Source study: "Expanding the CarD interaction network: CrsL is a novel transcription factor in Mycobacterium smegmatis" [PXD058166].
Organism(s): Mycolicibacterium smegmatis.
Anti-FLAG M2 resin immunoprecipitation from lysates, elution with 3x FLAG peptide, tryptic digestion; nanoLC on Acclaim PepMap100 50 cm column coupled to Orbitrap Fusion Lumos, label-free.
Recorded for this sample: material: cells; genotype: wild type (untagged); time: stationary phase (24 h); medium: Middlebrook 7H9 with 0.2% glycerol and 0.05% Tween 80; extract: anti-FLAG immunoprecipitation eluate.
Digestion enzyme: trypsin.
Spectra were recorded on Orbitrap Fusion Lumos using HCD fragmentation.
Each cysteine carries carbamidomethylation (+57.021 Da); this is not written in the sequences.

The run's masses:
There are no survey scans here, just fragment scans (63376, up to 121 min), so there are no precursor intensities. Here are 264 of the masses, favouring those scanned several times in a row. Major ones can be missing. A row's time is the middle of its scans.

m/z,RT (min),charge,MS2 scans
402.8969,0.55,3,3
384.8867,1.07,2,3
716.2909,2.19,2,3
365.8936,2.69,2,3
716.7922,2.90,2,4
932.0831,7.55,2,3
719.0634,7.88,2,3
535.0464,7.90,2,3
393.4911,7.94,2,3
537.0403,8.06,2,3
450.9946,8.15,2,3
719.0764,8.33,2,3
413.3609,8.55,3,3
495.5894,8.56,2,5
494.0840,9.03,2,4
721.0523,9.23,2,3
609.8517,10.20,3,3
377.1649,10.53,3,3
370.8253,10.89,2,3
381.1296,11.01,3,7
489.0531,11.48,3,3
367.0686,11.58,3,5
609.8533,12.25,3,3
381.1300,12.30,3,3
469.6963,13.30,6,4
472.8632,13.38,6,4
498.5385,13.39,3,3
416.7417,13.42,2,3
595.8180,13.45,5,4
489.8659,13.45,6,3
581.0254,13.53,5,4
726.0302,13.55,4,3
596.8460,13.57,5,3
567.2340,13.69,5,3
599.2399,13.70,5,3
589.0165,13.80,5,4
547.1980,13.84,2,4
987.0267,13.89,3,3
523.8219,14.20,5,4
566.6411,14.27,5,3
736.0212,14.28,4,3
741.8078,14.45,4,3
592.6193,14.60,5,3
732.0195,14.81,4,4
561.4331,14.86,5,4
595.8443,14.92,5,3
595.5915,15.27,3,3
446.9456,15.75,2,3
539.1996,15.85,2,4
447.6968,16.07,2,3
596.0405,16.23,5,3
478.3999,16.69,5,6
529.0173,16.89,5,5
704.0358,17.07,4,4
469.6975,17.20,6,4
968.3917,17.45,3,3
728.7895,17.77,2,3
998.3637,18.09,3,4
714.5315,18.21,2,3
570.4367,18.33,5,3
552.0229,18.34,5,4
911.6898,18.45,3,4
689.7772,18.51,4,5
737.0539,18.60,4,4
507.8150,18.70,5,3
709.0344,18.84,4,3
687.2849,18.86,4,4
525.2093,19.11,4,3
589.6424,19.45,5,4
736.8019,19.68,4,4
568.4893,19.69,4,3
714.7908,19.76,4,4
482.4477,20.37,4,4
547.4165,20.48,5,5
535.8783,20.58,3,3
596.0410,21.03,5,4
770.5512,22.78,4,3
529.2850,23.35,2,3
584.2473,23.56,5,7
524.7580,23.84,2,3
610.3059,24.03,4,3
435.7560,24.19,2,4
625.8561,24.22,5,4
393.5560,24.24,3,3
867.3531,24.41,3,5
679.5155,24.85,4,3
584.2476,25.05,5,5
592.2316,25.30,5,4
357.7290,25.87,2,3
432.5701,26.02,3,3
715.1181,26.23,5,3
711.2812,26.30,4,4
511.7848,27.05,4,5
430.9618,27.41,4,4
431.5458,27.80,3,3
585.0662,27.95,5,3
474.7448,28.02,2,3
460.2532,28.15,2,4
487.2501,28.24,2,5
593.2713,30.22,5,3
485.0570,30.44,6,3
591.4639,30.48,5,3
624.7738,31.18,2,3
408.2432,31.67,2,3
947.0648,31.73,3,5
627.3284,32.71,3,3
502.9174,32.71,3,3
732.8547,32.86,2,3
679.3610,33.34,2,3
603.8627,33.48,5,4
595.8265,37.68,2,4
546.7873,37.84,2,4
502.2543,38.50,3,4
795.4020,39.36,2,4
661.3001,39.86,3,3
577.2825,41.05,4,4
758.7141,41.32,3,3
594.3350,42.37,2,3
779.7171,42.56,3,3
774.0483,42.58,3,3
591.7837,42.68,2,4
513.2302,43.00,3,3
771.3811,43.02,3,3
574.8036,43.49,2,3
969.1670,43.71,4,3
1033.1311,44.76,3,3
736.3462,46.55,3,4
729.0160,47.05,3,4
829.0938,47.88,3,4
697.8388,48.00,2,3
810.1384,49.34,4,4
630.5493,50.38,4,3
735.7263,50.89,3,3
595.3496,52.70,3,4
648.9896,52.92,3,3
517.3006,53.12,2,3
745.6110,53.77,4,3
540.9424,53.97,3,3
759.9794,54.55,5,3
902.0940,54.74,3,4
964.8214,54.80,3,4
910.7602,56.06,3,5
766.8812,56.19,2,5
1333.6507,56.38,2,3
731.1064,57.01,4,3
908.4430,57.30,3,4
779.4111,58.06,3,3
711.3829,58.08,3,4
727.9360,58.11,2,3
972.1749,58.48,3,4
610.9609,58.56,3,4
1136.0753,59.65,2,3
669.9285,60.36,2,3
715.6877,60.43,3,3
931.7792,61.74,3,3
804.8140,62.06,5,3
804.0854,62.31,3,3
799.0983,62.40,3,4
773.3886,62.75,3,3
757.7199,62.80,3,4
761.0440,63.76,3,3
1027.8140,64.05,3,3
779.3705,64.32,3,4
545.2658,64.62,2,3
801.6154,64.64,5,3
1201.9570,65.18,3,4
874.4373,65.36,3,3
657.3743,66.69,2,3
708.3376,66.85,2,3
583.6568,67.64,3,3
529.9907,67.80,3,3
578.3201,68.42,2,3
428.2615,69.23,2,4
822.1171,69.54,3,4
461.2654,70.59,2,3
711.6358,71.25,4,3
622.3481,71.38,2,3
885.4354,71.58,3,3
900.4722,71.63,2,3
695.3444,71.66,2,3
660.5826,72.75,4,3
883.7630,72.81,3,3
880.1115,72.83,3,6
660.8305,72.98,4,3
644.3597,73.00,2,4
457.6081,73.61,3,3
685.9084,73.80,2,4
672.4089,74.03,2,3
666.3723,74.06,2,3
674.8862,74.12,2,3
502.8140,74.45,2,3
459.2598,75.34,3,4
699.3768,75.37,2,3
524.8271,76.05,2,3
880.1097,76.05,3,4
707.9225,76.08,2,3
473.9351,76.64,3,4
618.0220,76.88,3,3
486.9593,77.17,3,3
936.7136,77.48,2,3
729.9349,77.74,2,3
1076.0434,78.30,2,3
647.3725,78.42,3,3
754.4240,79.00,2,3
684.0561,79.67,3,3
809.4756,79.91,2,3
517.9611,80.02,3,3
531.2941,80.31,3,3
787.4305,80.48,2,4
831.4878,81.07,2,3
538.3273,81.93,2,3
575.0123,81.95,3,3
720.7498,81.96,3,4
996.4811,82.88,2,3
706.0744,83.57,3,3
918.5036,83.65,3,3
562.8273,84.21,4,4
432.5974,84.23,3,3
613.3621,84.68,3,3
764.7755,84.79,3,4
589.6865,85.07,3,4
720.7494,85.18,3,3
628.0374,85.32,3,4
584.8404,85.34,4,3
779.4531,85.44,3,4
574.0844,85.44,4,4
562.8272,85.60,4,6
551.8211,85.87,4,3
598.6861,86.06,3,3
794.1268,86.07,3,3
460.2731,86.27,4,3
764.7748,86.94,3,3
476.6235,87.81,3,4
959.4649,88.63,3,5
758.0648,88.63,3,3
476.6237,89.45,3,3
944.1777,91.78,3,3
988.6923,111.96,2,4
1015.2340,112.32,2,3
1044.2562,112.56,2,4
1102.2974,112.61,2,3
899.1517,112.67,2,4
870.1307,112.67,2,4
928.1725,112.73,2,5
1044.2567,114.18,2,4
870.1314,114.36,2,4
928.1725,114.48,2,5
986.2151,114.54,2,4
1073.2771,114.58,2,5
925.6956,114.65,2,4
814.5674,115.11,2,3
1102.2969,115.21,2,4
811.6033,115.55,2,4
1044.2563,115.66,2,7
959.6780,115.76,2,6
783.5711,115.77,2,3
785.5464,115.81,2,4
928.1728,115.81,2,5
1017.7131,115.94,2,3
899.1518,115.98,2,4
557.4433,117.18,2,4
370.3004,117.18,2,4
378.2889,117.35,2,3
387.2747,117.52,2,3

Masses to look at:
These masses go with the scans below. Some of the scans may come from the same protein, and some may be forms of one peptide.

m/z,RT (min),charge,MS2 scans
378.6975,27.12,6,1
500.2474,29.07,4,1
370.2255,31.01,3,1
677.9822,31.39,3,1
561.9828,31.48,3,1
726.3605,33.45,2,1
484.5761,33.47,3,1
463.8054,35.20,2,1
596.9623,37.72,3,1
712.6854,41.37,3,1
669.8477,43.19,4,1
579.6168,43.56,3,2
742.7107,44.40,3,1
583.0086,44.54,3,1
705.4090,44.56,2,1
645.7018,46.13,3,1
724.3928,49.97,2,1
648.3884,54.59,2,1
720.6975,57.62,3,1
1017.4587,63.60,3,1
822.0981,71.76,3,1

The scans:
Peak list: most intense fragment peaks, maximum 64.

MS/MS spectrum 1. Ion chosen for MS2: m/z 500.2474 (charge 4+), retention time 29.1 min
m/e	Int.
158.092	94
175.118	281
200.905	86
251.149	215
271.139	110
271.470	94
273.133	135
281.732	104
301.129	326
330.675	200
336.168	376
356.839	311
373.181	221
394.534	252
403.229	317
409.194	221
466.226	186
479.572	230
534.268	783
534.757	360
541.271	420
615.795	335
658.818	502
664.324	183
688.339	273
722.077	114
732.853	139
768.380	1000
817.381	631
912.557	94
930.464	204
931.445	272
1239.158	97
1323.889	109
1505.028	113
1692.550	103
Proposed peptide: SERPAFELHYPHMVER
Reliability: 0.99
Protein: Cytochrome c oxidase subunit 1 (ctaD, I7G2W4)
Ion assignments:
* 175.118 = y1
* 403.229 = y3
* 534.268 = y4
* 336.168 = y5^2+
* 768.380 = y6
* 931.445 = y7
* 466.226 = y7^2+
* 534.757 = y8^2+
* 356.839 = y8^3+
* 394.534 = y9^3+
* 373.181 = b3
* 541.271 = b5
* 271.139 = b5^2+
* 688.339 = b6
* 817.381 = b7
* 409.194 = b7^2+
* 930.464 = b8
* 615.795 = b10^2+
* 664.324 = b11^2+
* 732.853 = b12^2+
* 158.092 = y1-NH3
* 251.149 = int LH
* 273.133 = int HY-CO
* 301.129 = int HY

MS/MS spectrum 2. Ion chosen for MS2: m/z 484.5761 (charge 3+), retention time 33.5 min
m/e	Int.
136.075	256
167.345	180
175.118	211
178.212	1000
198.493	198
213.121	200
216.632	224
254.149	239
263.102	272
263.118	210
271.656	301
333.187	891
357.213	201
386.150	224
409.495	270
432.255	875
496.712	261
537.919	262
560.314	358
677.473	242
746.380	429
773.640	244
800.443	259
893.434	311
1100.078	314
Proposed peptide: LSAASEFDAQVASR
Reliability: 0.90
Protein: Channel-forming protein (MSMEI_3657, I7GC18)
Ion assignments:
* 175.118 = y1
* 333.187 = y3
* 432.255 = y4
* 216.632 = y4^2+
* 560.314 = y5
* 746.380 = y7
* 893.434 = y8
* 271.656 = y5-H2O^2+
* 254.149 = b3-H2O
* 263.102 = int FD

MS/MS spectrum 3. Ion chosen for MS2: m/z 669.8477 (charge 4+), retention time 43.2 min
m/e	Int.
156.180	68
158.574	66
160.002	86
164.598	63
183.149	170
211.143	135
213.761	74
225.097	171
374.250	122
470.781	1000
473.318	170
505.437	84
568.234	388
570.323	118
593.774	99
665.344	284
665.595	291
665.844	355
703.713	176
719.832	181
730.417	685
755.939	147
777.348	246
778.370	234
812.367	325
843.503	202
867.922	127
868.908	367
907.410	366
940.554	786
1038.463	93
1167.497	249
Proposed peptide: HSIDDPIEMEKAADALPIEQVAKR
Reliability: 0.99
Protein: F420-dependent glucose-6-phosphate dehydrogenase (fgd, A0QQJ4)
Ion assignments:
* 374.250 = y3
* 473.318 = y4
* 730.417 = y6
* 843.503 = y7
* 940.554 = y8
* 470.781 = y8^2+
* 703.713 = y19^3+
* 225.097 = b2
* 568.234 = b5
* 778.370 = b7
* 907.410 = b8
* 1167.497 = b10
* 812.367 = b15^2+
* 868.908 = b16^2+
* 665.344 = precursor-H2O^4+
* 183.149 = int PI-CO
* 211.143 = int PI
* 665.595 = precursor-H2O^4+ iso1
* 665.844 = precursor-H2O^4+ iso2

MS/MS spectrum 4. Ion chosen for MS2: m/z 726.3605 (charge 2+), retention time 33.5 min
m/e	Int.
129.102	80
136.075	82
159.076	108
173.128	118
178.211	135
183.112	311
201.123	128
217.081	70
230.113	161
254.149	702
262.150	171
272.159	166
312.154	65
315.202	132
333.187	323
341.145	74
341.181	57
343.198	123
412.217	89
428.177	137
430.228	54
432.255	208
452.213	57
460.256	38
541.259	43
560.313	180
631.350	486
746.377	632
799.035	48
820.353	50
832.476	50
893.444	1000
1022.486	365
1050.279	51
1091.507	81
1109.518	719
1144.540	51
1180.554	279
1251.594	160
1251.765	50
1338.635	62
Same neutral mass as scan 2, at another charge and at about the same time. The peaks in common include scan 2's y3, y4, y5, y7 and y8.
Proposed peptide: LSAASEFDAQVASR
Reliability: 0.99
Protein: Channel-forming protein (MSMEI_3657, I7GC18)
Ion assignments:
* 262.150 = y2
* 333.187 = y3
* 432.255 = y4
* 560.313 = y5
* 631.350 = y6
* 746.377 = y7
* 893.444 = y8
* 1022.486 = y9
* 1109.518 = y10
* 1180.554 = y11
* 1251.594 = y12
* 1338.635 = y13
* 201.123 = b2
* 272.159 = b3
* 343.198 = b4
* 430.228 = b5
* 1091.507 = y10-H2O
* 183.112 = b2-H2O
* 254.149 = b3-H2O
* 412.217 = b5-H2O
* 541.259 = b6-H2O
* 173.128 = a2
* 315.202 = a4
* 159.076 = int SA
* 217.081 = int SE
* 230.113 = int SAA

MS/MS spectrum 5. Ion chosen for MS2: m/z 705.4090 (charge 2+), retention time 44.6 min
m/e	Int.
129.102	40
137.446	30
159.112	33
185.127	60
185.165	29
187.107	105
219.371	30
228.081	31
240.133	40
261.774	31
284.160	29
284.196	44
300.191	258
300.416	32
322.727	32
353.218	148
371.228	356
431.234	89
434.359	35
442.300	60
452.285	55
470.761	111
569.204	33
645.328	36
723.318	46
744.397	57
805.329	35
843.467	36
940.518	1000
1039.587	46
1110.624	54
Proposed peptide: SVLAVPVVVDGQAR
Reliability: 0.99
Protein: Transcriptional regulator, LuxR family protein (MSMEG_5651, A0R3Z6)
Ion assignments:
* 431.234 = y4
* 645.328 = y6
* 744.397 = y7
* 843.467 = y8
* 940.518 = y9
* 470.761 = y9^2+
* 1039.587 = y10
* 1110.624 = y11
* 187.107 = b2
* 300.191 = b3
* 371.228 = b4
* 353.218 = b4-H2O
* 452.285 = b5-H2O
* 159.112 = a2
* 185.127 = int LA
* 284.196 = int VLA

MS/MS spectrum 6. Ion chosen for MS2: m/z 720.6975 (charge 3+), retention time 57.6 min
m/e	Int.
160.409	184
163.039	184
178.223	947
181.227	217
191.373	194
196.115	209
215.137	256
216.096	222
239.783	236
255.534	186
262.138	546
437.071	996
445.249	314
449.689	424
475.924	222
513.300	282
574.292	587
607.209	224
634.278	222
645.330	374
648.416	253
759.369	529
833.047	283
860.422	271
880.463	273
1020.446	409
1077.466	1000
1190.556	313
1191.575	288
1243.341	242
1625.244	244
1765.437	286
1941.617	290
Proposed peptide: EIDVLSQIALGCTNAEAAQR at M+1
Reliability: 0.90
Protein: Transcriptional regulator, LuxR family protein (MSMEG_5651, A0R3Z6)
Ion assignments:
* 445.249 = y4
* 574.292 = y5
* 645.330 = y6
* 759.369 = y7
* 860.422 = y8
* 1020.446 = y9
* 1077.466 = y10
* 1190.556 = y11
* 880.463 = b8-H2O
* 215.137 = a2

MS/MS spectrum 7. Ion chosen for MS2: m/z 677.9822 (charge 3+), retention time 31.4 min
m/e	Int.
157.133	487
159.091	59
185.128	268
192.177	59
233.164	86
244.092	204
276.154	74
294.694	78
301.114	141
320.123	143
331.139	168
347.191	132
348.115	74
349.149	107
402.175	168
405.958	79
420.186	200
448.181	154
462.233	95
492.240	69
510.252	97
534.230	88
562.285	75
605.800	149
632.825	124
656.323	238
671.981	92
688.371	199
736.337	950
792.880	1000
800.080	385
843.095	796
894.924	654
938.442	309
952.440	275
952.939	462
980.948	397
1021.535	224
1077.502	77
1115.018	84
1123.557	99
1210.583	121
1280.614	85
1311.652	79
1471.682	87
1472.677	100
Proposed peptide: AGDGFICTSGKGEELYAEK
Reliability: 0.99
Protein: F420-dependent glucose-6-phosphate dehydrogenase (fgd, A0QQJ4)
Ion assignments:
* 276.154 = y2
* 347.191 = y3
* 510.252 = y4
* 938.442 = y8
* 1123.557 = y10
* 562.285 = y10^2+
* 1210.583 = y11
* 605.800 = y11^2+
* 656.323 = y12^2+
* 736.337 = y13^2+
* 792.880 = y14^2+
* 894.924 = y16^2+
* 952.440 = y17^2+
* 980.948 = y18^2+
* 244.092 = b3
* 301.114 = b4
* 448.181 = b5
* 492.240 = y4-H2O
* 420.186 = a5
* 671.981 = precursor-H2O^3+
* 320.123 = int DGF
* 952.939 = y17^2+ iso1

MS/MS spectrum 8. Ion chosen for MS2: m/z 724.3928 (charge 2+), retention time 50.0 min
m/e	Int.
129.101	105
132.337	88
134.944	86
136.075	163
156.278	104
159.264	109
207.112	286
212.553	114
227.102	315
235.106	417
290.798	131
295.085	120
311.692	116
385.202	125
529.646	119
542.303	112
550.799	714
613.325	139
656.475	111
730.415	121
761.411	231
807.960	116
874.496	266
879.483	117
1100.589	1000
Proposed peptide: AYIPELTASDIVR
Reliability: 0.90
Protein: FAD dependent oxidoreductase (MSMEI_1340, I7FG12)
Ion assignments:
* 761.411 = y7
* 874.496 = y8
* 1100.589 = y10
* 550.799 = y10^2+
* 235.106 = b2
* 207.112 = a2
* 227.102 = int PE
* 136.075 = immonium Y

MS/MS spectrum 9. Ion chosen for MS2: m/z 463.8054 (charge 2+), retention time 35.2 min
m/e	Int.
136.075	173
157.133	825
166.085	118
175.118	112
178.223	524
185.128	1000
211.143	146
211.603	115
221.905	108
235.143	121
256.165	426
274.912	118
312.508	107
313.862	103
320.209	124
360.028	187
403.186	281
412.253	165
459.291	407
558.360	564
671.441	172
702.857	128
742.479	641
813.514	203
Proposed peptide: LAAIVGAIAK
Reliability: 0.95
Protein: Extracellular solute-binding protein (MSMEI_2889, I7FKV9)
Ion assignments:
* 459.291 = y5
* 558.360 = y6
* 671.441 = y7
* 742.479 = y8
* 813.514 = y9
* 185.128 = b2
* 256.165 = b3
* 157.133 = a2

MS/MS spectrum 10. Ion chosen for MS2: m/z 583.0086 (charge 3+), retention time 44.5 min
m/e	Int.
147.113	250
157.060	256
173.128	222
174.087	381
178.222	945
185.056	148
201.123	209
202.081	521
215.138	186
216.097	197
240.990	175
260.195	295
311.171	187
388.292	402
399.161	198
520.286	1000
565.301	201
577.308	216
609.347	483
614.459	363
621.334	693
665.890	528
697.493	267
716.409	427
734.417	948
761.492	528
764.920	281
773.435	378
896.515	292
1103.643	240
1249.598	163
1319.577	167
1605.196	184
Proposed peptide: TKNLVLGTSVLTPTFR
Reliability: 0.60
Protein: F420-dependent glucose-6-phosphate dehydrogenase (fgd, A0QQJ4), if the peptide is right
Ion assignments:
* 520.286 = y4
* 621.334 = y5
* 311.171 = y5^2+
* 734.417 = y6
* 716.409 = y6-H2O
* 896.515 = b9-H2O

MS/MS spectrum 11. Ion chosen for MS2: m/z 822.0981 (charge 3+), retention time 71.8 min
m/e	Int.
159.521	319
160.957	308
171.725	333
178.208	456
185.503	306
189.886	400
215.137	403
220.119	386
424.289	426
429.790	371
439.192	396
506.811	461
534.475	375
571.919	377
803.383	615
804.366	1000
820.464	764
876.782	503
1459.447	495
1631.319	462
Proposed peptide: no peptide assigned

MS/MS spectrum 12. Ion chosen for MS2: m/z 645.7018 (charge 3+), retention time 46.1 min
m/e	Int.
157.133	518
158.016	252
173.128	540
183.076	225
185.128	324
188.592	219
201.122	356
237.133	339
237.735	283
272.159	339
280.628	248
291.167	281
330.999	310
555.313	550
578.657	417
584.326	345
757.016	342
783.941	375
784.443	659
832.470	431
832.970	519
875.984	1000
Proposed peptide: ALSPAELIVVDRNPEALK
Reliability: 0.60
Protein: Alcohol dehydrogenase (MSMEG_1977, A0QTV3), if the peptide is right
Ion assignments:
* 783.941 = y14^2+
* 832.470 = y15^2+
* 555.313 = y15^3+
* 875.984 = y16^2+
* 584.326 = y16^3+
* 185.128 = b2
* 272.159 = b3
* 157.133 = a2
* 784.443 = y14^2+ iso1
* 832.970 = y15^2+ iso1

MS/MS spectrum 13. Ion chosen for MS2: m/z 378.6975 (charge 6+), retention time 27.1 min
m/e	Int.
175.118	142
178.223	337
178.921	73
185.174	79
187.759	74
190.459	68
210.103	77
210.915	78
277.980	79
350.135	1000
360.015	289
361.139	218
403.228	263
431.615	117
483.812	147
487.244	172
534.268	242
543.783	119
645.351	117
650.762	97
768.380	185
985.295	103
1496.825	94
Compared with scan 1, the neutral mass is about 269.18 Da heavier. Recurring here: scan 1's y1, y3, y4 and y6. Shifted by that mass, divided by the ion's charge: scan 1's b7^2+ to 543.783 (b9^2+ here).
Proposed peptide: IRSERPAFELHYPHMVER
Reliability: 0.90
Protein: Cytochrome c oxidase subunit 1 (ctaD, I7G2W4)
Ion assignments:
* 175.118 = y1
* 403.228 = y3
* 534.268 = y4
* 768.380 = y6
* 543.783 = b9^2+

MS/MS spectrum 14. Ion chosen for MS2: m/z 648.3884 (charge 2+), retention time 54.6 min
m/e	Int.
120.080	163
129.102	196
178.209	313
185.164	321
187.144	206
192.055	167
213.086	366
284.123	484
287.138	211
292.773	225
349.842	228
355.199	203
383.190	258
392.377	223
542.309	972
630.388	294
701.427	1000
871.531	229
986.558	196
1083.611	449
Proposed peptide: LVPDAVASLAALR
Reliability: 0.90
Protein: Conserved hypothetical proline and threonine rich protein (MSMEI_0622, I7FDV8)
Ion assignments:
* 630.388 = y6
* 701.427 = y7
* 871.531 = y9
* 986.558 = y10
* 1083.611 = y11
* 542.309 = y11^2+
* 185.164 = a2
* 213.086 = int PD
* 284.123 = int PDA
* 383.190 = int VPDA

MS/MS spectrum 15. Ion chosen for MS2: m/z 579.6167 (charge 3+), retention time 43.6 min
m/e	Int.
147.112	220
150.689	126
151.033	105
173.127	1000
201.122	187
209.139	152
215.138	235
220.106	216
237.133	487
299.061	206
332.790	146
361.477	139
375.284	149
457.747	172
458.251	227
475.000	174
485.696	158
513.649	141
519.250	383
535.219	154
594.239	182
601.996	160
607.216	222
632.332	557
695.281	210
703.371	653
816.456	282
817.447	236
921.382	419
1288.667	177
Proposed peptide: ISYDTDPELALENTR
Reliability: 0.90
Protein: F420-dependent glucose-6-phosphate dehydrogenase (fgd, A0QQJ4)
Ion assignments:
* 519.250 = y4
* 632.332 = y5
* 703.371 = y6
* 816.456 = y7
* 201.122 = b2
* 695.281 = b6
* 921.382 = b8
* 173.127 = a2

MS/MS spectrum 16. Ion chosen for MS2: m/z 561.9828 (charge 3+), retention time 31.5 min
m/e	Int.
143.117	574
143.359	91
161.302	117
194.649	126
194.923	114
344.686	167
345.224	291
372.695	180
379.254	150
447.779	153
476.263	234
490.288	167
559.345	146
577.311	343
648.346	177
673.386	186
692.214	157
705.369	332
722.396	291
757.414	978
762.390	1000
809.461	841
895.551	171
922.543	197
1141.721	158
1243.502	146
Proposed peptide: GLAVRPSAGLGGATMVAR
Reliability: 0.90
Protein: Transcriptional regulator, LuxR family protein (MSMEG_5651, A0R3Z6)
Ion assignments:
* 345.224 = y3
* 476.263 = y4
* 577.311 = y5
* 648.346 = y6
* 705.369 = y7
* 762.390 = y8
* 757.414 = y16^2+
* 809.461 = b9
* 922.543 = b10
* 490.288 = b11^2+
* 372.695 = y8-H2O^2+
* 143.117 = a2

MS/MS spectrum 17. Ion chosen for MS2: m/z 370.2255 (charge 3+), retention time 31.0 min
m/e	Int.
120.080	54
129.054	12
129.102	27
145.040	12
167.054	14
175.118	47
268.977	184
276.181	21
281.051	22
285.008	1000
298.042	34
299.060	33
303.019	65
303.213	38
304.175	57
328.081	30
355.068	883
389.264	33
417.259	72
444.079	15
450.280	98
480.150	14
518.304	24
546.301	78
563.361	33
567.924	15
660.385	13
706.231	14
Proposed peptide: RFLELFKR
Reliability: 0.99
Protein: F420-dependent glucose-6-phosphate dehydrogenase (fgd, A0QQJ4)
Ion assignments:
* 175.118 = y1
* 303.213 = y2
* 450.280 = y3
* 563.361 = y4
* 304.175 = b2
* 417.259 = b3
* 546.301 = b4
* 276.181 = a2
* 389.264 = a3
* 518.304 = a4
* 120.080 = immonium F

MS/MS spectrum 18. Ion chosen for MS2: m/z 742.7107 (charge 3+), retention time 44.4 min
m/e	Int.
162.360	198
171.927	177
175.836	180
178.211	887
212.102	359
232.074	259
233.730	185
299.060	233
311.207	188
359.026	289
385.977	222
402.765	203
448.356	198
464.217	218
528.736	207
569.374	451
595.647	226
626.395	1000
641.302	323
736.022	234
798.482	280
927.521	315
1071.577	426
Proposed peptide: ACAPAGITVQDAGSETAGPIALR
Reliability: 0.90
Protein: Extracellular solute-binding protein (MSMEI_2889, I7FKV9)
Ion assignments:
* 569.374 = y5
* 626.395 = y6
* 798.482 = y8
* 927.521 = y9
* 1071.577 = y11
* 232.074 = b2
* 641.302 = b7

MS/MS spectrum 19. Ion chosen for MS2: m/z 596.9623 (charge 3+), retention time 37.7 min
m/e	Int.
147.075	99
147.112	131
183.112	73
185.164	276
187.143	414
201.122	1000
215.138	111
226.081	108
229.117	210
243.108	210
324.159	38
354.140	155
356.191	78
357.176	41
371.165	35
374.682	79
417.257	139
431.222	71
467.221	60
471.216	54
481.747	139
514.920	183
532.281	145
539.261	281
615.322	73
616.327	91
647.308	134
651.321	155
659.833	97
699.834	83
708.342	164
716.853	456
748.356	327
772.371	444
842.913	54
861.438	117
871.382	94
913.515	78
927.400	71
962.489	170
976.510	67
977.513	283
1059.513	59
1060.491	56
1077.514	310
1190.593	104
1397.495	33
Proposed peptide: DLQNQIDTLTDDKNR
Reliability: 0.99
Protein: Channel-forming protein (MSMEI_3657, I7GC18)
Ion assignments:
* 417.257 = y3
* 532.281 = y4
* 647.308 = y5
* 324.159 = y5^2+
* 748.356 = y6
* 374.682 = y6^2+
* 861.438 = y7
* 431.222 = y7^2+
* 962.489 = y8
* 481.747 = y8^2+
* 1077.514 = y9
* 539.261 = y9^2+
* 1190.593 = y10
* 659.833 = y11^2+
* 716.853 = y12^2+
* 229.117 = b2
* 357.176 = b3
* 471.216 = b4
* 1059.513 = y9-H2O
* 1060.491 = y9-NH3
* 651.321 = y11-NH3^2+
* 708.342 = y12-NH3^2+
* 772.371 = y13-NH3^2+
* 201.122 = a2
* 187.143 = int TL-CO
* 215.138 = int TL
* 243.108 = int QN
* 356.191 = int LQN
* 371.165 = int QNQ

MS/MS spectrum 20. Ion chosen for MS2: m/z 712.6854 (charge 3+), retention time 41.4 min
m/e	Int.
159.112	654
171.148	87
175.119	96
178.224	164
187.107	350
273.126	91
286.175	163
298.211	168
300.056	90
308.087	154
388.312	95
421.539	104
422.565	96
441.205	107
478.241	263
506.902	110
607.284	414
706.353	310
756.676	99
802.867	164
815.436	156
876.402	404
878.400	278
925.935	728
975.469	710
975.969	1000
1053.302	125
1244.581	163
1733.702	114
Proposed peptide: SVVVFRTPDAADGDVEAMTR
Reliability: 0.90
Protein: Channel-forming protein (MSMEI_3657, I7GC18)
Ion assignments:
* 175.119 = y1
* 478.241 = y4
* 607.284 = y5
* 706.353 = y6
* 878.400 = y8
* 802.867 = y15^2+
* 876.402 = y16^2+
* 925.935 = y17^2+
* 975.469 = y18^2+
* 187.107 = b2
* 286.175 = b3
* 159.112 = a2
* 298.211 = int VVV
* 975.969 = y18^2+ iso1

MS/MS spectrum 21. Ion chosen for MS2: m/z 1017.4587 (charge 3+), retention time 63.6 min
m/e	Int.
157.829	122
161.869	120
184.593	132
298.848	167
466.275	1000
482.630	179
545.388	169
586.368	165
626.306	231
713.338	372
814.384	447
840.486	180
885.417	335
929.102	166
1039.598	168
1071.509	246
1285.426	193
Proposed peptide: YGEPVTVDDPWGYGNSLEWATSCPPPR
Reliability: 0.60
Protein: Cytochrome c oxidase subunit 1 (ctaD, I7G2W4), if the peptide is right
Ion assignments:
* 466.275 = y4
* 626.306 = y5
* 713.338 = y6
* 814.384 = y7
* 885.417 = y8
* 1071.509 = y9

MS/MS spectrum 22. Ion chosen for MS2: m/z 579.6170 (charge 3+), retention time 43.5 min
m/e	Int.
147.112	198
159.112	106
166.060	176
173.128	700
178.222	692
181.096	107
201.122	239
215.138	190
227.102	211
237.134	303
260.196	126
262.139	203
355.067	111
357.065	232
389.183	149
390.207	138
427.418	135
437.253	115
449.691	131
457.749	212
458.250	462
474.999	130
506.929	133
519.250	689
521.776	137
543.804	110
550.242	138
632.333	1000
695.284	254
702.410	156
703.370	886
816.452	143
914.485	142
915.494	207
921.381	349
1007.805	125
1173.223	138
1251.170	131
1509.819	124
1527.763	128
The same precursor as scan 15 and at about the same time. Recurring here: scan 15's b2, b6, b8, y4, y5, y6 and y7.
Proposed peptide: ISYDTDPELALENTR
Reliability: 0.99
Protein: F420-dependent glucose-6-phosphate dehydrogenase (fgd, A0QQJ4)
Ion assignments:
* 390.207 = y3
* 519.250 = y4
* 632.333 = y5
* 703.370 = y6
* 816.452 = y7
* 521.776 = y9^2+
* 201.122 = b2
* 695.284 = b6
* 921.381 = b8
* 173.128 = a2
* 227.102 = int PE

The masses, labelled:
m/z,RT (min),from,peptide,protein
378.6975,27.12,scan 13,IRSERPAFELHYPHMVER,ctaD
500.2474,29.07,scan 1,SERPAFELHYPHMVER,ctaD
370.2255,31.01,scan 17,RFLELFKR,fgd
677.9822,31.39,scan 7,AGDGFICTSGKGEELYAEK,fgd
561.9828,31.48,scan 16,GLAVRPSAGLGGATMVAR,"Transcriptional regulator, LuxR family protein (A0R3Z6)"
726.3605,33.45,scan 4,LSAASEFDAQVASR,Channel-forming protein (I7GC18)
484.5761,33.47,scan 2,LSAASEFDAQVASR,Channel-forming protein (I7GC18)
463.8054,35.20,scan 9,LAAIVGAIAK,Extracellular solute-binding protein (I7FKV9)
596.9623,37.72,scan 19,DLQNQIDTLTDDKNR,Channel-forming protein (I7GC18)
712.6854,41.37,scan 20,SVVVFRTPDAADGDVEAMTR,Channel-forming protein (I7GC18)
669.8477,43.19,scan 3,HSIDDPIEMEKAADALPIEQVAKR,fgd
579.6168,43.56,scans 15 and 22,ISYDTDPELALENTR,fgd
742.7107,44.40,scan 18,ACAPAGITVQDAGSETAGPIALR,Extracellular solute-binding protein (I7FKV9)
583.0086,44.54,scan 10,TKNLVLGTSVLTPTFR (uncertain),"fgd, if the peptide is right"
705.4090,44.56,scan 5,SVLAVPVVVDGQAR,"Transcriptional regulator, LuxR family protein (A0R3Z6)"
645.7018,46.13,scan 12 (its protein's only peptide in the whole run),ALSPAELIVVDRNPEALK (uncertain),"Alcohol dehydrogenase (A0QTV3), if the peptide is right (rests on one peptide)"
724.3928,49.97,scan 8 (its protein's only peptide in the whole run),AYIPELTASDIVR,FAD dependent oxidoreductase (I7FG12) (rests on one peptide)
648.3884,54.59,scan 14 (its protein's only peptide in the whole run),LVPDAVASLAALR,Conserved hypothetical proline and threonine rich protein (I7FDV8) (rests on one peptide)
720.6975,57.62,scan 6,EIDVLSQIALGCTNAEAAQR at M+1,"Transcriptional regulator, LuxR family protein (A0R3Z6)"
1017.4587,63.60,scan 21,YGEPVTVDDPWGYGNSLEWATSCPPPR (uncertain),"ctaD, if the peptide is right"
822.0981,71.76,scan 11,no label,-

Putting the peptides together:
- Scans 1 and 13: 2 peptides of Cytochrome c oxidase subunit 1 (ctaD, I7G2W4). These scans cover residues 45-62 of its 84 residues. Scan 21 may belong here too.
- Scans 2, 4, 19 and 20: 3 peptides of Channel-forming protein (MSMEI_3657, I7GC18). These scans cover residues 43-57, 62-75 and 85-104 of its 308 residues.
- Scans 3, 7, 15, 17 and 22: 4 peptides of F420-dependent glucose-6-phosphate dehydrogenase (fgd, A0QQJ4). These scans cover residues 188-206, 233-247, 260-283 and 319-326 of its 336 residues. Scan 10 may belong here too.
- Scans 5, 6 and 16: 3 peptides of Transcriptional regulator, LuxR family protein (MSMEG_5651, A0R3Z6). These scans cover residues 55-72, 101-114 and 223-242 of its 280 residues.
- Scans 9 and 18: 2 peptides of Extracellular solute-binding protein (MSMEI_2889, I7FKV9). These scans cover residues 405-437 of its 555 residues.